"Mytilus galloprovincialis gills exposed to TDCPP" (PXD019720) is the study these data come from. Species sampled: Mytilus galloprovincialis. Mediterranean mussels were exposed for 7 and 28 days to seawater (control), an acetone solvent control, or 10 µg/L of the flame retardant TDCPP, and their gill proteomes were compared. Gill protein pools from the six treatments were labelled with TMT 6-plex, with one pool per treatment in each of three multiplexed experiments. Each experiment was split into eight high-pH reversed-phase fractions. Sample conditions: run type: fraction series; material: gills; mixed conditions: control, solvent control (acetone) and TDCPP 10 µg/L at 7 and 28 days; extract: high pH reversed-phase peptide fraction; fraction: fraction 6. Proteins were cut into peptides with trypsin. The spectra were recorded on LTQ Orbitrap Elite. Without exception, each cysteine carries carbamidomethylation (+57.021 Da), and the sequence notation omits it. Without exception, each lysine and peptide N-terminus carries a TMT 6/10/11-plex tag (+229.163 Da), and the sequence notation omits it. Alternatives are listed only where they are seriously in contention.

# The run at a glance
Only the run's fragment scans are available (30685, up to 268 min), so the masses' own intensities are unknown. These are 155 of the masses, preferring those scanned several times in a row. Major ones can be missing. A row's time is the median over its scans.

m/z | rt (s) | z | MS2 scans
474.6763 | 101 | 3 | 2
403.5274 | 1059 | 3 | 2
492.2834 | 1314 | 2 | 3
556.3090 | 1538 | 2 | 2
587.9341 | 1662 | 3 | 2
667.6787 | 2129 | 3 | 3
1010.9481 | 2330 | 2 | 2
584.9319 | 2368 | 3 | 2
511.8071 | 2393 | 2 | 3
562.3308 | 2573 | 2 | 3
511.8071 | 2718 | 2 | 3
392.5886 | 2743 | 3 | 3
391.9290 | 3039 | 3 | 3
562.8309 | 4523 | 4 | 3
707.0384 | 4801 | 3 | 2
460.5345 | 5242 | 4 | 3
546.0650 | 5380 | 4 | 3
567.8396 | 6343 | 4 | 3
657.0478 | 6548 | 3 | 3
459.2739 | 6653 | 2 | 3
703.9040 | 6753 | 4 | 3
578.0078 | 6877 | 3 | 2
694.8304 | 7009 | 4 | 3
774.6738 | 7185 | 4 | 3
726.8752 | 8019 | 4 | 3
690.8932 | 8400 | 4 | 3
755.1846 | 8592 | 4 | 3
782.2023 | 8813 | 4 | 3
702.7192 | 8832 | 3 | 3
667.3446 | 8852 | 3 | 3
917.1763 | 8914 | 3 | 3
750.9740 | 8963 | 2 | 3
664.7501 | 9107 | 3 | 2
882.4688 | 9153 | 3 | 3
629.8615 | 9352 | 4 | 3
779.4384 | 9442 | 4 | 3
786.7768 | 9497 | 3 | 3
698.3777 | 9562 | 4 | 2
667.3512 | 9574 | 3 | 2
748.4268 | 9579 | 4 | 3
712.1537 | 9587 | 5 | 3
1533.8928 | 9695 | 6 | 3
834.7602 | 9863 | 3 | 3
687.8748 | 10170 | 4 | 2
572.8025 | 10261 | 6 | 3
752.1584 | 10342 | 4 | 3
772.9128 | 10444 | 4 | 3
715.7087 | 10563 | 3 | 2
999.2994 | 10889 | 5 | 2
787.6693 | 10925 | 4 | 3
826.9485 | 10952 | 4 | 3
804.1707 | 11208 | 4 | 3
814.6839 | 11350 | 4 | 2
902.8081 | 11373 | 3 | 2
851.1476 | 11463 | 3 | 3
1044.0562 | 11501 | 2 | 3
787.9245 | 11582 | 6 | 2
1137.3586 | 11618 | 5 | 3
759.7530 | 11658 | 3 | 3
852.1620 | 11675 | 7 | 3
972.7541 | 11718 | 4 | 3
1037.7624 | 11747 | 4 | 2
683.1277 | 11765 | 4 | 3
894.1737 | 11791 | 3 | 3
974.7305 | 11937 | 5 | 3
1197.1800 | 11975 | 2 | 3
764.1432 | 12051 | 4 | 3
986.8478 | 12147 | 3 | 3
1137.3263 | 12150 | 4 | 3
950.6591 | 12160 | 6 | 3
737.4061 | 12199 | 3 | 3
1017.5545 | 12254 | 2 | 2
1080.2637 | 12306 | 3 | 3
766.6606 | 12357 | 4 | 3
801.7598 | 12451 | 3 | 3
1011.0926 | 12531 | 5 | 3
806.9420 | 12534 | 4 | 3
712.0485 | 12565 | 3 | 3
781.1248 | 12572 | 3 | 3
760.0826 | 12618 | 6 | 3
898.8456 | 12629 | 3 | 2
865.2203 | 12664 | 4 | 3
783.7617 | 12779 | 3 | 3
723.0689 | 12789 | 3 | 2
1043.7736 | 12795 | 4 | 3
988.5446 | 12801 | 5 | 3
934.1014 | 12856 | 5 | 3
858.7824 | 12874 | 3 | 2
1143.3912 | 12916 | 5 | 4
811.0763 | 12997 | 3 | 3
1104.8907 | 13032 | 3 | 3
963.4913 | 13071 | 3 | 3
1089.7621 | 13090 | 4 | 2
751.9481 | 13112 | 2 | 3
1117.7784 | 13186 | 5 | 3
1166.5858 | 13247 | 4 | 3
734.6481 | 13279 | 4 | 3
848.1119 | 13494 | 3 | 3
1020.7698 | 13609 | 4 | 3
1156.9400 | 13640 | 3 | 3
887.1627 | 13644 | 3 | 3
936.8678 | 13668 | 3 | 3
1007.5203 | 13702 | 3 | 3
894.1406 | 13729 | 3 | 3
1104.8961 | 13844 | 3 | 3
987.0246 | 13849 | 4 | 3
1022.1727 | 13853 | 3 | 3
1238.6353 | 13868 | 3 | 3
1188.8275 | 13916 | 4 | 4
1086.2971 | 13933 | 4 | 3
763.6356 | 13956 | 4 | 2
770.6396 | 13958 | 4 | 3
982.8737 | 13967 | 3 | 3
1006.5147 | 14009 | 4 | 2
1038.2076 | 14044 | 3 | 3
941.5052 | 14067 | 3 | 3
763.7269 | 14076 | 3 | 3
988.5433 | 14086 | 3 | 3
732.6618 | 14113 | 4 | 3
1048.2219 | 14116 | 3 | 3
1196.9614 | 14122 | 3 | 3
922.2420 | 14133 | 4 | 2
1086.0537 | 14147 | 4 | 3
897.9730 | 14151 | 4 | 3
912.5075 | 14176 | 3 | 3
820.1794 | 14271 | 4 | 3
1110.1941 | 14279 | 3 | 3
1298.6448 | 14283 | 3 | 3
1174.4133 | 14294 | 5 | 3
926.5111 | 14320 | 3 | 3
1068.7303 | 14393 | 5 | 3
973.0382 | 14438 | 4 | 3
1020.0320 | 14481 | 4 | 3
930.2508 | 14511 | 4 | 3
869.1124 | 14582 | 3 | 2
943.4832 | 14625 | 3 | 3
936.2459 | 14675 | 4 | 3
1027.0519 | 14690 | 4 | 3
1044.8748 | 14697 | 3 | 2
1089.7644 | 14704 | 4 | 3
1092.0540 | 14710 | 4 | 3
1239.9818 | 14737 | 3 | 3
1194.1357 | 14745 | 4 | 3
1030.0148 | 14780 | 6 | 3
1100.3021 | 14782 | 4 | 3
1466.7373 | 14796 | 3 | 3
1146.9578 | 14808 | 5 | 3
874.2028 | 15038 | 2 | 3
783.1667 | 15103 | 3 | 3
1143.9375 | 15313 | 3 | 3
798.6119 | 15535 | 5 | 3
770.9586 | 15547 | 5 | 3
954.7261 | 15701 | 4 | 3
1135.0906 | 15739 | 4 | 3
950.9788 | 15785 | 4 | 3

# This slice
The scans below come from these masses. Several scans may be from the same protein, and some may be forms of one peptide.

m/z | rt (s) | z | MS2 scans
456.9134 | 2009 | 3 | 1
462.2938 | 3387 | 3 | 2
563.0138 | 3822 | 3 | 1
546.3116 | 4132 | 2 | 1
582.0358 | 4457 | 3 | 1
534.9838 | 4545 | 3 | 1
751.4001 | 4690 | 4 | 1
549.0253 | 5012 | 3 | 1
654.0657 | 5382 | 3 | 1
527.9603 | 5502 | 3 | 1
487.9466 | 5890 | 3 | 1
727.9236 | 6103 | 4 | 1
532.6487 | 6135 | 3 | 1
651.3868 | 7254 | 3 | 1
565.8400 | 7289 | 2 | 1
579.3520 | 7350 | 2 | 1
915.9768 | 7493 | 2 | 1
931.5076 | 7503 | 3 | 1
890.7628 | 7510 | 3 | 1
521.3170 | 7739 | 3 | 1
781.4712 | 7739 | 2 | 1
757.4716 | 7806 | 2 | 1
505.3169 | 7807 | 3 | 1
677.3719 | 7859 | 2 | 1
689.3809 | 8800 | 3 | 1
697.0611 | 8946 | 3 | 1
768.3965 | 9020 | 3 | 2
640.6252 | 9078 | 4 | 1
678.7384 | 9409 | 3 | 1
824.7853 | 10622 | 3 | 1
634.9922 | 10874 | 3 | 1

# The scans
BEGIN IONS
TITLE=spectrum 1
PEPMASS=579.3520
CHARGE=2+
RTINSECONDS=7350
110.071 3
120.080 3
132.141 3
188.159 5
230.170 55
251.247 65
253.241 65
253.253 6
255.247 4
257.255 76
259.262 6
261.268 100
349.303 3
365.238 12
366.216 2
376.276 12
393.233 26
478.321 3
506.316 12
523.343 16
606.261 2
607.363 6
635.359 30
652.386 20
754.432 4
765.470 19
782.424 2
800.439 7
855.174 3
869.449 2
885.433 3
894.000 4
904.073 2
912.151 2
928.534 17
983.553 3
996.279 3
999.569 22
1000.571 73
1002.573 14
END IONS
Fragment annotation: none made
Suggested sequence: unassigned

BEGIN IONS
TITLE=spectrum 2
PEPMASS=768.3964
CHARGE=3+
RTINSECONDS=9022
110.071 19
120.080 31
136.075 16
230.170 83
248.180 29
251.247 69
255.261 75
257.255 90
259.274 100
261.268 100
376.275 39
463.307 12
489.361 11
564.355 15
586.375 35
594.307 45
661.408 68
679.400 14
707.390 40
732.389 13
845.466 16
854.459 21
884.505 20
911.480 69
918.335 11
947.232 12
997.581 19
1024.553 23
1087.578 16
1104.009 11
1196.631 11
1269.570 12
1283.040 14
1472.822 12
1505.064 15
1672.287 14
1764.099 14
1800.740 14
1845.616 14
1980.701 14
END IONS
Fragment annotation: 376.275 -> y1 +K, 463.307 -> y2 +S, 564.355 -> y3 +T, 661.408 -> y4 +P, 594.307 -> b3 +YSN, 707.390 -> b4 +I, 854.459 -> b5 +F, 911.480 -> b6 +G, 679.400 -> a4, 120.080 -> Imm-F, 136.075 -> Imm-Y, 230.170 -> whole tag
Suggested sequence: YSNIFGIGDCTNAPTSK
How sure: 0.99
Could also be: n/a
From: Sulfide:quinone oxidoreductase, mitochondrial (MGAL_10B057664, A0A8B6H7H1)

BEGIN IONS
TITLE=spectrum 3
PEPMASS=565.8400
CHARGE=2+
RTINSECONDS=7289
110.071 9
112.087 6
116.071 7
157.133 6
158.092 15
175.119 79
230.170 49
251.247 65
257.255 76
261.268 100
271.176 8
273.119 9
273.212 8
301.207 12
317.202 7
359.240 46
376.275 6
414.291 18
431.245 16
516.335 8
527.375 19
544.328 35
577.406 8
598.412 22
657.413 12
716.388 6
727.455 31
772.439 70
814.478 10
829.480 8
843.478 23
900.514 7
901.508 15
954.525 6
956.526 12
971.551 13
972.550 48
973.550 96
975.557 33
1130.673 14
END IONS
Fragment annotation: 175.119 -> y1 +R, 359.240 -> y3 +AI, 814.478 -> y7, 317.202 -> b1 +S, 431.245 -> b2 +N, 544.328 -> b3 +L, 657.413 -> b4 +L, 772.439 -> b5 +D, 843.478 -> b6 +A, 158.092 -> y1-NH3, 271.176 -> y2-NH3, 516.335 -> a3, 1130.673 -> parent, 112.087 -> Imm-R-NH3, 230.170 -> whole tag
Suggested sequence: SNLLDAIR
How sure: 0.99
Could also be: n/a
From: Wiskott-Aldrich syndrome protein (MGAL_10B032976, A0A8B6BI43)

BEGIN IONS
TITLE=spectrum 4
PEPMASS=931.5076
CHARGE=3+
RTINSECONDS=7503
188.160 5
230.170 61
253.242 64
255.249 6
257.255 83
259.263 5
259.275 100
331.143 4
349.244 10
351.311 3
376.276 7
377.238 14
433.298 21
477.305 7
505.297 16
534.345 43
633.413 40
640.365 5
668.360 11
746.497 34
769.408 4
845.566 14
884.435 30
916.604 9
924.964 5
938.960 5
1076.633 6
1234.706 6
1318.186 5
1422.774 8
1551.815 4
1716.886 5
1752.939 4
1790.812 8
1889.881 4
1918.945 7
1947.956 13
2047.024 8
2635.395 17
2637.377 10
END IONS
Fragment annotation: 376.276 -> y1 +K, 433.298 -> y2 +G, 534.345 -> y3 +T, 633.413 -> y4 +V, 746.497 -> y5 +I, 845.566 -> y6 +V, 916.604 -> y7 +A, 1076.633 -> y8 +C, 1234.706 -> y10 +GT, 1422.774 -> y12 +ST, 1551.815 -> y13 +E, 377.238 -> b1 +F, 505.297 -> b2 +Q, 668.360 -> b3 +Y, 769.408 -> b4 +T, 884.435 -> b5 +D, 1716.886 -> b11, 938.960 -> b12(2+) +C, 1947.956 -> b13 +A, 2047.024 -> b14 +V, 349.244 -> a1, 477.305 -> a2, 640.365 -> a3, 331.143 -> int(CAV), 230.170 -> whole tag
Suggested sequence: FQYTDKESTGTCAVIVTGK
How sure: 0.99
Could also be: n/a
From: Adenosine kinase (MGAL_10B025993, A0A8B6EPD4)

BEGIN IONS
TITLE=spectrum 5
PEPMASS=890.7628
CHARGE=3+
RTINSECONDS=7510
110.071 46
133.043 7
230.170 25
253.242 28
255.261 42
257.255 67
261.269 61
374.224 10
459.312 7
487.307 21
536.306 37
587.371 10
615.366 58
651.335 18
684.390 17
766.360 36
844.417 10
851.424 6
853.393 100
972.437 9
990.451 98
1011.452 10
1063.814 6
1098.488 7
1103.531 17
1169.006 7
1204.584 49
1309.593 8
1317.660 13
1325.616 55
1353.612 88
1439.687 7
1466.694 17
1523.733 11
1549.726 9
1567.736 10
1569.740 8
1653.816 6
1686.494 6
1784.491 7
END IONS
Fragment annotation: none made
Suggested sequence: no confident match

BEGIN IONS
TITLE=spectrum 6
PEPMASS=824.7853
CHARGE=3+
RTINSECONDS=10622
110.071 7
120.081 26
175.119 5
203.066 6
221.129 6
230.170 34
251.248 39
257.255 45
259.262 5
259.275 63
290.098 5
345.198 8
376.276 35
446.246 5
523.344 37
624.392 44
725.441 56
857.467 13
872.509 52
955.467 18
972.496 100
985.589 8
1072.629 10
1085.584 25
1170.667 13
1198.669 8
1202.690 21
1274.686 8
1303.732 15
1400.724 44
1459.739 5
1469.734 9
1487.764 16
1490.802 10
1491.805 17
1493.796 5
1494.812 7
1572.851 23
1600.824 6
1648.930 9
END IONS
Fragment annotation: 376.276 -> y1 +K, 523.344 -> y2 +F, 624.392 -> y3 +T, 725.441 -> y4 +T, 872.509 -> y5 +F, 985.589 -> y6 +L, 1072.629 -> y7 +S, 1274.686 -> y9 +SD, 857.467 -> b6, 972.496 -> b7 +D, 1085.584 -> b8 +I, 1198.669 -> b9 +L, 1400.724 -> b11 +SD, 1487.764 -> b12 +S, 1600.824 -> b13 +L, 955.467 -> b7-NH3, 1469.734 -> b12-H2O, 1170.667 -> a9, 1572.851 -> a13, 203.066 -> int(SD), 290.098 -> int(SDS), 120.081 -> Imm-F, 230.170 -> whole tag
Suggested sequence: TRPSADDILSDSLFTTFK
How sure: 0.99
Could also be: n/a
From: non-specific serine/threonine protein kinase (MGAL_10B009719, A0A8B6DTD9)

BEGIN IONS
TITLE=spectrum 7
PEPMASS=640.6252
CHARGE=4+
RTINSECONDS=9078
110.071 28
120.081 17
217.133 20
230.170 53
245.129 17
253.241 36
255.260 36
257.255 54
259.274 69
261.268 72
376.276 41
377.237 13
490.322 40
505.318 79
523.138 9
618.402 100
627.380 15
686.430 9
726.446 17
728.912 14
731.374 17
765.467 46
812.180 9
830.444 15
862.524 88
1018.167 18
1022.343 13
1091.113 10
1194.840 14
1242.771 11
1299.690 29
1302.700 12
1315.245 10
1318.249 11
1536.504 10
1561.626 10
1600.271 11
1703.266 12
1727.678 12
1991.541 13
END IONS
Fragment annotation: 376.276 -> y1 +K, 505.318 -> y2 +E, 618.402 -> y3 +L, 765.467 -> y4 +F, 862.524 -> y5 +P, 377.237 -> b1 +F, 490.322 -> b2 +L, 627.380 -> b3 +H, 726.446 -> b4 +V, 728.912 -> b8(2+), 217.133 -> int(PF-CO), 245.129 -> int(PF), 731.374 -> int(KEED), 110.071 -> Imm-H, 120.081 -> Imm-F, 230.170 -> whole tag
Suggested sequence: FLHVKEEDIQPFLEK
How sure: 0.99
Could also be: n/a
From: U5 small nuclear ribonucleoprotein 200 kDa helicase (MGAL_10B073814, A0A8B6CVL6)

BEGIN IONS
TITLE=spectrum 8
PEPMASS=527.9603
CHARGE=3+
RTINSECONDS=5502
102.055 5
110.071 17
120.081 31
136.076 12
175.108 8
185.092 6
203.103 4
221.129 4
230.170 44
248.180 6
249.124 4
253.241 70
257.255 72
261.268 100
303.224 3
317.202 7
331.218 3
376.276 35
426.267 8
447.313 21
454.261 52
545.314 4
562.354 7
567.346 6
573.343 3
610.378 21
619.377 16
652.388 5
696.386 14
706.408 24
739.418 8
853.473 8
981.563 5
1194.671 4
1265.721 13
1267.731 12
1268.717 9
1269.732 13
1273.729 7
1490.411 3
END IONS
Fragment annotation: 376.276 -> y1 +K, 447.313 -> y2 +A, 610.378 -> y3 +Y, 739.418 -> y4 +E, 317.202 -> b1 +S, 454.261 -> b2 +H, 567.346 -> b3 +I, 696.386 -> b4 +E, 426.267 -> a2, 102.055 -> Imm-E, 110.071 -> Imm-H, 120.081 -> Imm-F, 136.076 -> Imm-Y, 230.170 -> whole tag
Suggested sequence: SHIEFEYAK
How sure: 0.99
Could also be: n/a
From: Formin-binding protein 1 (MGAL_10B045185, A0A8B6GB63)

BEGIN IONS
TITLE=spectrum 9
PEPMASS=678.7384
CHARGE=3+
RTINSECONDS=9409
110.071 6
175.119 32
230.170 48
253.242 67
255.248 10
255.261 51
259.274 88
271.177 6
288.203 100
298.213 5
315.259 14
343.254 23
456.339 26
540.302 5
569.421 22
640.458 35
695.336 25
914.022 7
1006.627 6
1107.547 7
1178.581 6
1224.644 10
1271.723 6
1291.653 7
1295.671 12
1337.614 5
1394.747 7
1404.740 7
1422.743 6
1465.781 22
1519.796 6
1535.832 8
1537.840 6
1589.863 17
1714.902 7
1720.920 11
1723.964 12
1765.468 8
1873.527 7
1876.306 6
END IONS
Fragment annotation: 175.119 -> y1 +R, 288.203 -> y2 +I, 695.336 -> y5 +YED, 1224.644 -> y8 +GKD, 1295.671 -> y9 +A, 1394.747 -> y10 +V, 1465.781 -> y11 +A, 343.254 -> b1 +L, 456.339 -> b2 +L, 569.421 -> b3 +L, 640.458 -> b4 +A, 271.177 -> y2-NH3, 315.259 -> a1, 298.213 -> int(LLA), 230.170 -> whole tag
Suggested sequence: LLLAVAGKDYEDIR
How sure: 0.99
Could also be: n/a
From: Prostaglandin-H2 D-isomerase / glutathione transferase (MGAL_10B007051, A0A8B6CQI6)

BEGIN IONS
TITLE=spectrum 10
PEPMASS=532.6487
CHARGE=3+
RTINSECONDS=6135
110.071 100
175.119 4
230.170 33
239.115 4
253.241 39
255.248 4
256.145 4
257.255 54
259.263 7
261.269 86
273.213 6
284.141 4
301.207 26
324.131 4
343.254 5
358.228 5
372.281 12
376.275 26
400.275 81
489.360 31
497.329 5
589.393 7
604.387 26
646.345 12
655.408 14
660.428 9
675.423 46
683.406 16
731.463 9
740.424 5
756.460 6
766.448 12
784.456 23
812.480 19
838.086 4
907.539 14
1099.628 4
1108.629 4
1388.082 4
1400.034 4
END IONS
Fragment annotation: 376.275 -> y1 +K, 489.360 -> y2 +I, 604.387 -> y3 +D, 675.423 -> y4 +A, 812.480 -> y5 +H, 301.207 -> b1 +A, 400.275 -> b2 +V, 497.329 -> b3 +P, 683.406 -> b4 +W, 784.456 -> b5 +T, 766.448 -> b5-H2O, 273.213 -> a1, 372.281 -> a2, 655.408 -> a4, 756.460 -> a5, 239.115 -> int(TH), 256.145 -> int(PW-CO), 284.141 -> int(PW), 324.131 -> int(HAD), 110.071 -> Imm-H, 230.170 -> whole tag
Suggested sequence: AVPWTHADIK
How sure: 0.99
Could also be: n/a
From: Death domain-containing protein (MGAL_10B043264, A0A8B6DSC9)

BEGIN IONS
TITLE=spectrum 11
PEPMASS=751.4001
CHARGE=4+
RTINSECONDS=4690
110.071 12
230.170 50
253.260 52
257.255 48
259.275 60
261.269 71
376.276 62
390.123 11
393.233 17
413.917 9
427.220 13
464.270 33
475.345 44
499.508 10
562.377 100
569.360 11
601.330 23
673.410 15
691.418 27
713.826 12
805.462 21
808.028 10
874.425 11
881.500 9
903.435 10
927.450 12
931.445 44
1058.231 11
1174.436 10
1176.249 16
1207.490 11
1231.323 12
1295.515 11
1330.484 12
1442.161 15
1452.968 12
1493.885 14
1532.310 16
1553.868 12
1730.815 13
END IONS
Fragment annotation: 376.276 -> y1 +K, 475.345 -> y2 +V, 562.377 -> y3 +S, 691.418 -> y4 +E, 805.462 -> y5 +N, 393.233 -> b1 +Y, 464.270 -> b2 +A, 601.330 -> b3 +H, 874.425 -> b6 +SEG, 931.445 -> b7 +G, 673.410 -> y4-H2O, 427.220 -> int(PTID), 569.360 -> int(PNK), 110.071 -> Imm-H, 230.170 -> whole tag
Suggested sequence: YAHSEGGPNKPTIDASNNESVK
How sure: 0.90
Could also be: n/a
From: Domain of unknown function with conserved HDNR motif domain-containing protein (MGAL_10B056787, A0A8B6DWI9)

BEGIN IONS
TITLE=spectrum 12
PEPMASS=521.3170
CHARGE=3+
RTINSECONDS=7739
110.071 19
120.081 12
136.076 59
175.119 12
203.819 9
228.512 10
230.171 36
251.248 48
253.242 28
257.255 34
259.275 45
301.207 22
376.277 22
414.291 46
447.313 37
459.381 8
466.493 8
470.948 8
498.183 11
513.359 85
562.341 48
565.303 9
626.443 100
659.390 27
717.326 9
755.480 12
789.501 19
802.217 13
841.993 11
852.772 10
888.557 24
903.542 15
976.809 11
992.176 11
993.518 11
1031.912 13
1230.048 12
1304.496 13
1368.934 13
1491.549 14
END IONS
Fragment annotation: 376.277 -> y1 +K, 447.313 -> y2 +A, 562.341 -> y3 +D, 659.390 -> y4 +P, 301.207 -> b1 +A, 414.291 -> b2 +I, 513.359 -> b3 +V, 626.443 -> b4 +L, 789.501 -> b5 +Y, 903.542 -> b6 +N, 136.076 -> Imm-Y, 230.171 -> whole tag
Suggested sequence: AIVLYNPDAK
How sure: 0.99
Could also be: n/a
From: Retinoid X receptor alpha (MGAL_10B092503, A0A8B6BRQ6)

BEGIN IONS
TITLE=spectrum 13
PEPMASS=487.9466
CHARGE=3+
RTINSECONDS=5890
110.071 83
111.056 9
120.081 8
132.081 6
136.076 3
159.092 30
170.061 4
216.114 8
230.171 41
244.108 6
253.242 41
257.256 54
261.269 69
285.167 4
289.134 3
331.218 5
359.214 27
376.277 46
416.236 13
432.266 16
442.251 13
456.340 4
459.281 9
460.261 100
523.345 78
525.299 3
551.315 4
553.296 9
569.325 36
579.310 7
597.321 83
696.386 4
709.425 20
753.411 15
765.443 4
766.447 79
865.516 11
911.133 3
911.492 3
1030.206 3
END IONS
Fragment annotation: 376.277 -> y1 +K, 523.345 -> y2 +F, 709.425 -> y3 +W, 766.447 -> y4 +G, 865.516 -> y5 +V, 359.214 -> b1 +E, 460.261 -> b2 +T, 597.321 -> b3 +H, 696.386 -> b4 +V, 753.411 -> b5 +G, 442.251 -> b2-H2O, 579.310 -> b3-H2O, 331.218 -> a1, 432.266 -> a2, 569.325 -> a3, 216.114 -> int(GW-CO), 244.108 -> int(GW), 110.071 -> Imm-H, 120.081 -> Imm-F, 159.092 -> Imm-W, 230.171 -> whole tag
Suggested sequence: ETHVGWFK
How sure: 0.99
Could also be: n/a
From: protein kinase C (MGAL_10B018178, A0A8B6EHI5)

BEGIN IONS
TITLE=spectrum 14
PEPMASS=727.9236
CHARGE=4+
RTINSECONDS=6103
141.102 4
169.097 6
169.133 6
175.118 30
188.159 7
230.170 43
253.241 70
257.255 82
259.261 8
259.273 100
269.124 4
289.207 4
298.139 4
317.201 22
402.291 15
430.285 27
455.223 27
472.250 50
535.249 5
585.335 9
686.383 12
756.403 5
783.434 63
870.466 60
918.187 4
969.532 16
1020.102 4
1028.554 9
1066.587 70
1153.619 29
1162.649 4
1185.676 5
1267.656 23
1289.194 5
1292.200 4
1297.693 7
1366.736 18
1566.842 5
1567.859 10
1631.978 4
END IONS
Fragment annotation: 175.118 -> y1 +R, 472.250 -> y4 +PAE, 585.335 -> y5 +I, 686.383 -> y6 +T, 783.434 -> y7 +P, 870.466 -> y8 +S, 969.532 -> y9 +V, 1066.587 -> y10 +P, 1153.619 -> y11 +S, 1267.656 -> y12 +N, 1366.736 -> y13 +V, 317.201 -> b1 +S, 430.285 -> b2 +I, 1185.676 -> b7, 1020.102 -> b13(2+), 455.223 -> y4-NH3, 289.207 -> a1, 402.291 -> a2, 141.102 -> int(PA-CO), 169.097 -> int(PA), 298.139 -> int(PAE), 756.403 -> int(PAKDD), 230.170 -> whole tag
Suggested sequence: SIPAKDDKVNSPVSPTIPAER
How sure: 0.99
Could also be: n/a
From: Lymphocyte cytosolic protein 2 (MGAL_10B042320, A0A8B6F2K2)

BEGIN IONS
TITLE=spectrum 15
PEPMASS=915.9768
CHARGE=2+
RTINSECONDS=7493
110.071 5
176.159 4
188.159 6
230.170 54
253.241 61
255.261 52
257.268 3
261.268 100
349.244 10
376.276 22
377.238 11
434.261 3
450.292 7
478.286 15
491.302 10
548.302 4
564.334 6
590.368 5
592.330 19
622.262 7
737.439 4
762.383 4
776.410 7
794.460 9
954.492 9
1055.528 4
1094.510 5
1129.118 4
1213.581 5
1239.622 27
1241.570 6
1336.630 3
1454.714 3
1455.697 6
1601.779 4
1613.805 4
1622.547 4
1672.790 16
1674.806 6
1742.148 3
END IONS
Fragment annotation: 376.276 -> y1 +K, 491.302 -> y2 +D, 590.368 -> y3 +V, 737.439 -> y4 +F, 794.460 -> y5 +G, 954.492 -> y6 +C, 1239.622 -> y9 +PST, 1454.714 -> y11 +TN, 377.238 -> b1 +F, 478.286 -> b2 +T, 592.330 -> b3 +N, 776.410 -> b5 +PS, 1094.510 -> b8 +TCG, 1241.570 -> b9 +F, 1336.630 -> y10-NH3, 349.244 -> a1, 450.292 -> a2, 564.334 -> a3, 1213.581 -> a9, 230.170 -> whole tag
Suggested sequence: FTNPSTCGFVDK
How sure: 0.99
Could also be: n/a
From: DUF19 domain-containing protein (MGAL_10B086064, A0A8B6DBC4)

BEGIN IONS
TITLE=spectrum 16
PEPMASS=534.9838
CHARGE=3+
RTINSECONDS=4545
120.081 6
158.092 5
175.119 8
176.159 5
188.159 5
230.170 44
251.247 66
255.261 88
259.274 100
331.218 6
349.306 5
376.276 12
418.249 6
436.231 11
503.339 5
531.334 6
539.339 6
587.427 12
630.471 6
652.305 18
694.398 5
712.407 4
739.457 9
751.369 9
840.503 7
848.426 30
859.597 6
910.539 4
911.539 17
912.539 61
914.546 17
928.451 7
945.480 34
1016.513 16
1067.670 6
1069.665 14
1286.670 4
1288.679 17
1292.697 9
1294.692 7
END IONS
Fragment annotation: 175.119 -> y1 +R, 436.231 -> y4 +FGG, 652.305 -> y6 +SE, 751.369 -> y7 +V, 848.426 -> y8 +P, 945.480 -> y9 +P, 1016.513 -> y10 +A, 587.427 -> b1 +K, 158.092 -> y1-NH3, 928.451 -> y9-NH3, 630.471 -> a2, 120.081 -> Imm-F, 230.170 -> whole tag
Suggested sequence: KAPPVSEFGGR
How sure: 0.99
Could also be: n/a
From: Hydrocephalus-inducing protein (MGAL_10B001985, A0A8B6ER63)

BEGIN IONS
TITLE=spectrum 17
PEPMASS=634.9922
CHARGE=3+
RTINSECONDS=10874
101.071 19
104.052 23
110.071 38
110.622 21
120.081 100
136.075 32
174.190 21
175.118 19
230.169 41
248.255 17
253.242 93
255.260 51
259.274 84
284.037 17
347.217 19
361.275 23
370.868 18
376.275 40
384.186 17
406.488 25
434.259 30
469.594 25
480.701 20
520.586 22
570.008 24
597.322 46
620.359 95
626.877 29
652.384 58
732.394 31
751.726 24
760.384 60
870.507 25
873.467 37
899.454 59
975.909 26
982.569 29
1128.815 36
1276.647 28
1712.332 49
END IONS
Fragment annotation: 175.118 -> y1 +R, 899.454 -> y7, 434.259 -> b2 +GF, 597.322 -> b3 +Y, 760.384 -> b4 +Y, 873.467 -> b5 +L, 732.394 -> a4, 101.071 -> Imm-Q, 104.052 -> Imm-M, 120.081 -> Imm-F, 136.075 -> Imm-Y, 230.169 -> whole tag
Suggested sequence: GFYYLMQELPQER
How sure: 0.85
Could also be: n/a
From: Long-chain-acyl-CoA dehydrogenase (MGAL_10B011038, A0A8B6FHR5)

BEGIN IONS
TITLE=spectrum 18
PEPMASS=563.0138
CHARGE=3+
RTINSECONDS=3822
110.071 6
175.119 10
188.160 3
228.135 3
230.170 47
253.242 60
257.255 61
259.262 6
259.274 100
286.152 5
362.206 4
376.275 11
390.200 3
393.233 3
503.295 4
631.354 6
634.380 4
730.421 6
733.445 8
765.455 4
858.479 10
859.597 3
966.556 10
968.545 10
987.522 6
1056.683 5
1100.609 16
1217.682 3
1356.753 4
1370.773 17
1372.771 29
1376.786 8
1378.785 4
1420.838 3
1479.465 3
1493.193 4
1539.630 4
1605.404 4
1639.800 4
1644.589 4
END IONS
Fragment annotation: 175.119 -> y1 +R, 503.295 -> y4 +TVQ, 631.354 -> y5 +Q, 730.421 -> y6 +V, 858.479 -> y7 +Q, 987.522 -> y8 +E, 1100.609 -> y9 +L, 1056.683 -> b5, 286.152 -> y2-NH3, 230.170 -> whole tag
Suggested sequence: KLEQVQTVQR
How sure: 0.90
Could also be: n/a
From: Death domain-containing protein (MGAL_10B043264, A0A8B6DSC9)

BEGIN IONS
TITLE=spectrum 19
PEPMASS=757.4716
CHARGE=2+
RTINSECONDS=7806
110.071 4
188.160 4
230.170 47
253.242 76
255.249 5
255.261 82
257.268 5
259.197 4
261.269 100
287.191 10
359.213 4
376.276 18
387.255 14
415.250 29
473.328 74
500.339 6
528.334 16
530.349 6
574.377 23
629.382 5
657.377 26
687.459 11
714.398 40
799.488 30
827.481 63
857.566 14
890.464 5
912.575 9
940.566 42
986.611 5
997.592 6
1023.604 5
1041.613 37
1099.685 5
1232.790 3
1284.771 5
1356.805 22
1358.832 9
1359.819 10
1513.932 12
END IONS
Fragment annotation: 376.276 -> y1 +K, 473.328 -> y2 +P, 574.377 -> y3 +T, 687.459 -> y4 +I, 857.566 -> y6 +GL, 986.611 -> y7 +E, 1099.685 -> y8 +L, 287.191 -> b1 +G, 415.250 -> b2 +Q, 528.334 -> b3 +L, 657.377 -> b4 +E, 714.398 -> b5 +G, 827.481 -> b6 +L, 940.566 -> b7 +I, 1041.613 -> b8 +T, 1023.604 -> b8-H2O, 259.197 -> a1, 387.255 -> a2, 500.339 -> a3, 629.382 -> a4, 799.488 -> a6, 912.575 -> a7, 1513.932 -> parent, 230.170 -> whole tag
Suggested sequence: GQLEGLITPK
How sure: 0.99
Could also be: n/a
From: Dynein light intermediate chain, axonemal (MGAL_10B056931, A0A8B6HSL7)

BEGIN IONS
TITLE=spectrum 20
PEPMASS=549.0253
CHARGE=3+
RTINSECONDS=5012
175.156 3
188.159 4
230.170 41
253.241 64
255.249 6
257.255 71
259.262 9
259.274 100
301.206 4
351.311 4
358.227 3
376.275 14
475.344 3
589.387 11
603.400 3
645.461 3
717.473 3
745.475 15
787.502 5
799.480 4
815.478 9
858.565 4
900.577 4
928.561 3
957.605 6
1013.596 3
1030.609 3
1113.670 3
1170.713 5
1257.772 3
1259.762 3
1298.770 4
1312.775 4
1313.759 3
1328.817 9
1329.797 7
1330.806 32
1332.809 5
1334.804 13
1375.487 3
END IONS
Fragment annotation: 376.275 -> y1 +K, 475.344 -> y2 +V, 589.387 -> y3 +N, 745.475 -> y5 +GV, 858.565 -> y6 +I, 301.206 -> b1 +A, 787.502 -> b3 +KE, 900.577 -> b4 +I, 957.605 -> b5 +G, 1170.713 -> b7 +VN, 230.170 -> whole tag
Suggested sequence: AKEIGVNVK
How sure: 0.90
Could also be: n/a
From: Adenosine kinase (MGAL_10B025993, A0A8B6EPD4)

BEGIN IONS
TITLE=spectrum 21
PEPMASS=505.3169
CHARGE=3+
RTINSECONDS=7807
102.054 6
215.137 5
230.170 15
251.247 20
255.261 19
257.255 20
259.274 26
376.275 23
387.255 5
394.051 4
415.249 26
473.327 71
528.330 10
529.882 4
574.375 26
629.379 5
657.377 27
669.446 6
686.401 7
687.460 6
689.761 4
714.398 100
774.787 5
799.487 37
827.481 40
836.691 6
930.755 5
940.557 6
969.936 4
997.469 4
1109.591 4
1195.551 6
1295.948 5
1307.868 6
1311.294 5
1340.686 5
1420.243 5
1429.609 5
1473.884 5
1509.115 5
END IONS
Same neutral mass as scan 19, at another charge and at about the same time. Shared peaks include that scan's b4, b5, b6, b7, y1, y2, y3 and y4.
Fragment annotation: 376.275 -> y1 +K, 473.327 -> y2 +P, 574.375 -> y3 +T, 687.460 -> y4 +I, 415.249 -> b2 +GQ, 528.330 -> b3 +L, 657.377 -> b4 +E, 714.398 -> b5 +G, 827.481 -> b6 +L, 940.557 -> b7 +I, 669.446 -> y4-H2O, 387.255 -> a2, 629.379 -> a4, 686.401 -> a5, 799.487 -> a6, 215.137 -> int(IT), 102.054 -> Imm-E, 230.170 -> whole tag
Suggested sequence: GQLEGLITPK
How sure: 0.99
Could also be: n/a
From: Dynein light intermediate chain, axonemal (MGAL_10B056931, A0A8B6HSL7)

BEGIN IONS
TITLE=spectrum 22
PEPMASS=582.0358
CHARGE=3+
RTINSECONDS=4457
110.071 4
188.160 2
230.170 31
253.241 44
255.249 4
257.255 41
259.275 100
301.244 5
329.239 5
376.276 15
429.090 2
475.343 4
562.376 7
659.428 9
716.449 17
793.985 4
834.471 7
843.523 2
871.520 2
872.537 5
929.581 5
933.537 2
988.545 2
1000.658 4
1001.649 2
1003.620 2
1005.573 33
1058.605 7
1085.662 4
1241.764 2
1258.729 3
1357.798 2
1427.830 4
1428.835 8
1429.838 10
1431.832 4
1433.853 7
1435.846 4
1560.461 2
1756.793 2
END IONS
Fragment annotation: 376.276 -> y1 +K, 475.343 -> y2 +V, 562.376 -> y3 +S, 659.428 -> y4 +P, 716.449 -> y5 +G, 872.537 -> y7 +GV, 1058.605 -> y9 +GE, 329.239 -> b1 +V, 929.581 -> b5, 1085.662 -> b7 +VG, 301.244 -> a1, 230.170 -> whole tag
Suggested sequence: VKGEGVGPSVK
How sure: 0.99
Could also be: n/a
From: Hydrocephalus-inducing protein (MGAL_10B001985, A0A8B6ER63)

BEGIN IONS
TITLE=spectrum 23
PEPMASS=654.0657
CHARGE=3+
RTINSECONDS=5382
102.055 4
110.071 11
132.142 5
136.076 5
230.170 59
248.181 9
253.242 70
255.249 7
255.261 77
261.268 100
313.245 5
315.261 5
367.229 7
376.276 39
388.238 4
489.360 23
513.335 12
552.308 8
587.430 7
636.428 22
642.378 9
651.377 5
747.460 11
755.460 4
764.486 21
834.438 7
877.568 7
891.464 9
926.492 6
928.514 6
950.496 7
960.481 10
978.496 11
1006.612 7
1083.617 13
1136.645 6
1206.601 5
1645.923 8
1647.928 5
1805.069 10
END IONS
Fragment annotation: 376.276 -> y1 +K, 489.360 -> y2 +L, 636.428 -> y3 +F, 764.486 -> y4 +Q, 877.568 -> y5 +I, 1006.612 -> y6 +E, 587.430 -> b1 +K, 1083.617 -> b5, 747.460 -> y4-NH3, 102.055 -> Imm-E, 110.071 -> Imm-H, 230.170 -> whole tag
Suggested sequence: KHTEEIQFLK
How sure: 0.99
Could also be: n/a
From: Dynein light intermediate chain, axonemal (MGAL_10B056931, A0A8B6HSL7)

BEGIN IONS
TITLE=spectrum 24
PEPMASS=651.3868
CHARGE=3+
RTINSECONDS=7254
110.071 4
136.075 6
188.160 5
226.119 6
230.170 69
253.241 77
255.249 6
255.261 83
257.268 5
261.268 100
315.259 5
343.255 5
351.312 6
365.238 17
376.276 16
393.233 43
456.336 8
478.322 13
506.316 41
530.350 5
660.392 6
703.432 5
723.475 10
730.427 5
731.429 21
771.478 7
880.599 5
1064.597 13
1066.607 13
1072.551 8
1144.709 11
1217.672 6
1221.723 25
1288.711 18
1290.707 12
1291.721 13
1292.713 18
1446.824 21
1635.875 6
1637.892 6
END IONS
Fragment annotation: 376.276 -> y1 +K, 880.599 -> y3 +FK, 1221.723 -> y6 +PED, 1446.824 -> y9 +PGA, 393.233 -> b1 +Y, 506.316 -> b2 +L, 660.392 -> b4 +PG, 731.429 -> b5 +A, 1072.551 -> b8 +PED, 365.238 -> a1, 478.322 -> a2, 703.432 -> a5, 226.119 -> int(PGA), 136.075 -> Imm-Y, 230.170 -> whole tag
Suggested sequence: YLPGAPEDFKK
How sure: 0.99
Could also be: n/a
From: Hydrocephalus-inducing protein (MGAL_10B001985, A0A8B6ER63)

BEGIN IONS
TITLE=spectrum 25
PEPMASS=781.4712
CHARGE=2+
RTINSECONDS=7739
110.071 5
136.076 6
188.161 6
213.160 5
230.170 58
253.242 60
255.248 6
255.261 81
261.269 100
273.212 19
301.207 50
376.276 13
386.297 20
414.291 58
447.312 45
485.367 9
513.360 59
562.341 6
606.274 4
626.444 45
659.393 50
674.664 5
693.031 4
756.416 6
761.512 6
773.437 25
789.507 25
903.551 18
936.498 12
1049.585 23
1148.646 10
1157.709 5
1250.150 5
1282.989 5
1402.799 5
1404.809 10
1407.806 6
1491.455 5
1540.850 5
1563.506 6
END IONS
The same neutral mass as scan 12, at another charge and at about the same time. The peaks in common include that scan's b3, b4, b5, b6, y1, y2, y3 and y4.
Fragment annotation: 376.276 -> y1 +K, 447.312 -> y2 +A, 562.341 -> y3 +D, 659.393 -> y4 +P, 773.437 -> y5 +N, 936.498 -> y6 +Y, 1049.585 -> y7 +L, 1148.646 -> y8 +V, 301.207 -> b1 +A, 414.291 -> b2 +I, 513.360 -> b3 +V, 626.444 -> b4 +L, 789.507 -> b5 +Y, 903.551 -> b6 +N, 756.416 -> y5-NH3, 273.212 -> a1, 386.297 -> a2, 485.367 -> a3, 761.512 -> a5, 213.160 -> int(IV), 136.076 -> Imm-Y, 230.170 -> whole tag
Suggested sequence: AIVLYNPDAK
How sure: 0.99
Could also be: n/a
From: Retinoid X receptor alpha (MGAL_10B092503, A0A8B6BRQ6)

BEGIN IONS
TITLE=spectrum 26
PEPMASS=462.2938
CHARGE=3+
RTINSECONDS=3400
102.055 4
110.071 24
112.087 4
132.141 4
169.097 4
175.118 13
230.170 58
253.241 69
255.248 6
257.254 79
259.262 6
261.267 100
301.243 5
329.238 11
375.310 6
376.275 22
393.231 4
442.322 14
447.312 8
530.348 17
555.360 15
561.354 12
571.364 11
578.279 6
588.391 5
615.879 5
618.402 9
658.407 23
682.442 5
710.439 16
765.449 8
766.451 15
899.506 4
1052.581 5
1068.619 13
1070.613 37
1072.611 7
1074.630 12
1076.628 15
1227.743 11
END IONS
Fragment annotation: 376.275 -> y1 +K, 447.312 -> y2 +A, 561.354 -> y3 +N, 658.407 -> y4 +P, 329.238 -> b1 +V, 442.322 -> b2 +L, 571.364 -> b3 +E, 710.439 -> b4-NH3, 301.243 -> a1, 102.055 -> Imm-E, 112.087 -> Imm-R-NH3, 230.170 -> whole tag
Suggested sequence: VLERPNAK
How sure: 0.98
Could also be: n/a
From: non-specific serine/threonine protein kinase (MGAL_10B009719, A0A8B6DTD9)

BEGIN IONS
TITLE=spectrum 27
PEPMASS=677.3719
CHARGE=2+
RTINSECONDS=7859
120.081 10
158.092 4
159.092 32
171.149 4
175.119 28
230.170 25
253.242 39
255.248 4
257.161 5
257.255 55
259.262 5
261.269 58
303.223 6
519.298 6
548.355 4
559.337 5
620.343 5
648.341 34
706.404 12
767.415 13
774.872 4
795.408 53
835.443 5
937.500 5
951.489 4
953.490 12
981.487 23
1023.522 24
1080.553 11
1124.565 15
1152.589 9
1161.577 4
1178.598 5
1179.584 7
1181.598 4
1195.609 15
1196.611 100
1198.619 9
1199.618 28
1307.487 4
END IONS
Fragment annotation: 175.119 -> y1 +R, 559.337 -> y4 +WVV, 706.404 -> y5 +F, 835.443 -> y6 +E, 1023.522 -> y8 +ST, 519.298 -> b3 +TST, 648.341 -> b4 +E, 795.408 -> b5 +F, 981.487 -> b6 +W, 1080.553 -> b7 +V, 158.092 -> y1-NH3, 257.161 -> y2-NH3, 303.223 -> a1, 620.343 -> a4, 767.415 -> a5, 953.490 -> a6, 120.081 -> Imm-F, 159.092 -> Imm-W, 230.170 -> whole tag
Suggested sequence: TSTEFWVVR
How sure: 0.99
Could also be: n/a
From: cathepsin X (MGAL_10B003539, A0A8B6BG46)

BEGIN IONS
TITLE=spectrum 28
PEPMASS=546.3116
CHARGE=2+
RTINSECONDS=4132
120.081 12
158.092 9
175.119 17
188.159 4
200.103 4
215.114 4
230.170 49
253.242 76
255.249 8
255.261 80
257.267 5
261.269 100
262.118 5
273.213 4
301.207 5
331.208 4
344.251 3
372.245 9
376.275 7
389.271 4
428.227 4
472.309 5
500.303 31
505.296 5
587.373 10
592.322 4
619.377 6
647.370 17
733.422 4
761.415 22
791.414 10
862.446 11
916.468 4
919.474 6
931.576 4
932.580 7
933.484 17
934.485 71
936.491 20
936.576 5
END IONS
Fragment annotation: 175.119 -> y1 +R, 331.208 -> y3 +VG, 592.322 -> y5 +FN, 791.414 -> y7 +AQ, 301.207 -> b1 +A, 372.245 -> b2 +A, 500.303 -> b3 +Q, 647.370 -> b4 +F, 761.415 -> b5 +N, 158.092 -> y1-NH3, 215.114 -> y2-NH3, 428.227 -> y4-NH3, 273.213 -> a1, 344.251 -> a2, 472.309 -> a3, 619.377 -> a4, 733.422 -> a5, 120.081 -> Imm-F, 230.170 -> whole tag
Suggested sequence: AAQFNVGR
How sure: 0.99
Could also be: n/a
From: LRP2-binding protein (MGAL_10B073093, A0A8B6CET6)

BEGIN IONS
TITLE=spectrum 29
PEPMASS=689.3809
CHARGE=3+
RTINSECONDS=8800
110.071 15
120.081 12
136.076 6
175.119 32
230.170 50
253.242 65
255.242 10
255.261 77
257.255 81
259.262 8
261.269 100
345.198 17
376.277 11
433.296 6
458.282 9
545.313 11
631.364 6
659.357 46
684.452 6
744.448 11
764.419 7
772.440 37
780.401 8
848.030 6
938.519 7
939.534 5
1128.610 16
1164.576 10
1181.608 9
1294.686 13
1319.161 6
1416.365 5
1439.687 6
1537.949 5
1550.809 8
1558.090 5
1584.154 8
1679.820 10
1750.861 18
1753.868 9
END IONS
Fragment annotation: 175.119 -> y1 +R, 938.519 -> y5, 1181.608 -> y7 +QD, 1294.686 -> y8 +I, 345.198 -> b1 +D, 458.282 -> b2 +L, 545.313 -> b3 +S, 659.357 -> b4 +N, 772.440 -> b5 +L, 1128.610 -> b8 +IQD, 1164.576 -> y7-NH3, 631.364 -> a4, 744.448 -> a5, 764.419 -> int(QDYK), 136.076 -> Imm-Y, 230.170 -> whole tag
Suggested sequence: DLSNLIQDYKQDR
How sure: 0.99
Could also be: n/a
From: Formin-binding protein 1 (MGAL_10B045185, A0A8B6GB63)

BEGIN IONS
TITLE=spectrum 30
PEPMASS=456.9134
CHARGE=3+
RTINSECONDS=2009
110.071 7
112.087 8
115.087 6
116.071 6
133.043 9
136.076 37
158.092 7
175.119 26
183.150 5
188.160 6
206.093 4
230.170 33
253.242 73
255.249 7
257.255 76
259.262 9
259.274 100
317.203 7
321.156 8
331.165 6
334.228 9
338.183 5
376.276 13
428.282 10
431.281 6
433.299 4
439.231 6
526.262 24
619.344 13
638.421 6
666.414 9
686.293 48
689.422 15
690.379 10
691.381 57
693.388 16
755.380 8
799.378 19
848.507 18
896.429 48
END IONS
Fragment annotation: 175.119 -> y1 +R, 338.183 -> y2 +Y, 439.231 -> y3 +T, 526.262 -> y4 +S, 686.293 -> y5 +C, 799.378 -> y6 +L, 896.429 -> y7 +P, 317.203 -> b1 +S, 158.092 -> y1-NH3, 321.156 -> y2-NH3, 666.414 -> b4-NH3, 112.087 -> Imm-R-NH3, 133.043 -> Imm-C(cam), 136.076 -> Imm-Y, 230.170 -> whole tag
Suggested sequence: SRPLCSTYR
How sure: 0.99
Could also be: n/a
From: Domain of unknown function with conserved HDNR motif domain-containing protein (MGAL_10B056787, A0A8B6DWI9)

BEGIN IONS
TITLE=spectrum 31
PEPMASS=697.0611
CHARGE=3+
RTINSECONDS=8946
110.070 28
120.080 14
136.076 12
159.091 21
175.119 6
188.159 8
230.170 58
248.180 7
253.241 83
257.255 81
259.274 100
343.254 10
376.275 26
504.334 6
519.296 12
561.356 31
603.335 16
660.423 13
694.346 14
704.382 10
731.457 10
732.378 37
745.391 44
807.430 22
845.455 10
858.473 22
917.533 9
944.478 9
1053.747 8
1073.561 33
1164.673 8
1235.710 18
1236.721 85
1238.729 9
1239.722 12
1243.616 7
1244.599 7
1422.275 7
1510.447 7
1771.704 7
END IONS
Fragment annotation: 376.275 -> y1 +K, 504.334 -> y2 +Q, 561.356 -> y3 +G, 660.423 -> y4 +V, 731.457 -> y5 +A, 917.533 -> y6 +W, 519.296 -> b3 +TST, 745.391 -> b5 +PE, 858.473 -> b6 +L, 1073.561 -> b8 +TN, 159.091 -> Imm-W, 230.170 -> whole tag
Suggested sequence: TSTPELTNVWAVGQK
How sure: 0.99
Could also be: n/a
From: COP9 signalosome complex subunit 8 (MGAL_10B044882, A0A8B6DE25)

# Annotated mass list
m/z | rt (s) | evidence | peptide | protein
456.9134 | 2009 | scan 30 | SRPLCSTYR | Domain of unknown function with conserved HDNR motif domain-containing protein (A0A8B6DWI9)
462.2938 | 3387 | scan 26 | VLERPNAK | non-specific serine/threonine protein kinase (A0A8B6DTD9)
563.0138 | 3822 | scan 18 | KLEQVQTVQR | Death domain-containing protein (A0A8B6DSC9)
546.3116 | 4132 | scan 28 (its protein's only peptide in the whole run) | AAQFNVGR | LRP2-binding protein (A0A8B6CET6) (rests on one peptide)
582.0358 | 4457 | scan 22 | VKGEGVGPSVK | Hydrocephalus-inducing protein (A0A8B6ER63)
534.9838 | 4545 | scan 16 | KAPPVSEFGGR | Hydrocephalus-inducing protein (A0A8B6ER63)
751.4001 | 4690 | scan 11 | YAHSEGGPNKPTIDASNNESVK | Domain of unknown function with conserved HDNR motif domain-containing protein (A0A8B6DWI9)
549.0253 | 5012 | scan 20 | AKEIGVNVK | Adenosine kinase (A0A8B6EPD4)
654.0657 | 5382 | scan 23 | KHTEEIQFLK | Dynein light intermediate chain, axonemal (A0A8B6HSL7)
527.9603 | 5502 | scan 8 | SHIEFEYAK | Formin-binding protein 1 (A0A8B6GB63)
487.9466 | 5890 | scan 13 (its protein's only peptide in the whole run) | ETHVGWFK | protein kinase C (A0A8B6EHI5) (rests on one peptide)
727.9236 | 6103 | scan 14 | SIPAKDDKVNSPVSPTIPAER | Lymphocyte cytosolic protein 2 (A0A8B6F2K2)
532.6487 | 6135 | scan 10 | AVPWTHADIK | Death domain-containing protein (A0A8B6DSC9)
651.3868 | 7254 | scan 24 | YLPGAPEDFKK | Hydrocephalus-inducing protein (A0A8B6ER63)
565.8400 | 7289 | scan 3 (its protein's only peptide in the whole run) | SNLLDAIR | Wiskott-Aldrich syndrome protein (A0A8B6BI43) (rests on one peptide)
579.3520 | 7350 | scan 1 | unknown | -
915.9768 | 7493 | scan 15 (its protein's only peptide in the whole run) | FTNPSTCGFVDK | DUF19 domain-containing protein (A0A8B6DBC4) (rests on one peptide)
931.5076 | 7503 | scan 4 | FQYTDKESTGTCAVIVTGK | Adenosine kinase (A0A8B6EPD4)
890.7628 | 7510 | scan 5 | unknown | -
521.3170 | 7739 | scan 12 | AIVLYNPDAK | Retinoid X receptor alpha (A0A8B6BRQ6)
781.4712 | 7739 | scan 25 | AIVLYNPDAK | Retinoid X receptor alpha (A0A8B6BRQ6)
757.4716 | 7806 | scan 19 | GQLEGLITPK | Dynein light intermediate chain, axonemal (A0A8B6HSL7)
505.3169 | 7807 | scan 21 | GQLEGLITPK | Dynein light intermediate chain, axonemal (A0A8B6HSL7)
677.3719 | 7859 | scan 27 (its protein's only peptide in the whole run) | TSTEFWVVR | cathepsin X (A0A8B6BG46) (rests on one peptide)
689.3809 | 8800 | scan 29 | DLSNLIQDYKQDR | Formin-binding protein 1 (A0A8B6GB63)
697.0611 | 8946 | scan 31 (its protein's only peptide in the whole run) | TSTPELTNVWAVGQK | COP9 signalosome complex subunit 8 (A0A8B6DE25) (rests on one peptide)
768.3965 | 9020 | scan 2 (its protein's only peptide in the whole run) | YSNIFGIGDCTNAPTSK | Sulfide:quinone oxidoreductase, mitochondrial (A0A8B6H7H1) (rests on one peptide)
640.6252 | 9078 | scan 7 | FLHVKEEDIQPFLEK | U5 small nuclear ribonucleoprotein 200 kDa helicase (A0A8B6CVL6)
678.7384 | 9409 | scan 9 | LLLAVAGKDYEDIR | Prostaglandin-H2 D-isomerase / glutathione transferase (A0A8B6CQI6)
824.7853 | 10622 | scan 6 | TRPSADDILSDSLFTTFK | non-specific serine/threonine protein kinase (A0A8B6DTD9)
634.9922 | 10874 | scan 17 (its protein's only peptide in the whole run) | GFYYLMQELPQER | Long-chain-acyl-CoA dehydrogenase (A0A8B6FHR5) (rests on one peptide)

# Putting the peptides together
- Scans 4 and 20: 2 peptides of Adenosine kinase (MGAL_10B025993, A0A8B6EPD4). These scans cover residues 127-154 of its 368 residues.
- Scans 6 and 26: 2 peptides of non-specific serine/threonine protein kinase (MGAL_10B009719, A0A8B6DTD9). These scans cover residues 160-167 and 273-290 of its 536 residues.
- Scans 8 and 29: 2 peptides of Formin-binding protein 1 (MGAL_10B045185, A0A8B6GB63). These scans cover residues 49-57 and 113-125 of its 591 residues.
- Scans 10 and 18: 2 peptides of Death domain-containing protein (MGAL_10B043264, A0A8B6DSC9). These scans cover residues 109-118 and 423-432 of its 1013 residues.
- Scans 11 and 30: 2 peptides of Domain of unknown function with conserved HDNR motif domain-containing protein (MGAL_10B056787, A0A8B6DWI9). These scans cover residues 106-114 and 157-178 of its 277 residues.
- Scans 16, 22 and 24: 3 peptides of Hydrocephalus-inducing protein (MGAL_10B001985, A0A8B6ER63). These scans cover residues 454-464, 1512-1522 and 2676-2686 of its 3293 residues.
- Scans 19, 21 and 23: 2 peptides of Dynein light intermediate chain, axonemal (MGAL_10B056931, A0A8B6HSL7). These scans cover residues 230-239 and 247-256 of its 258 residues.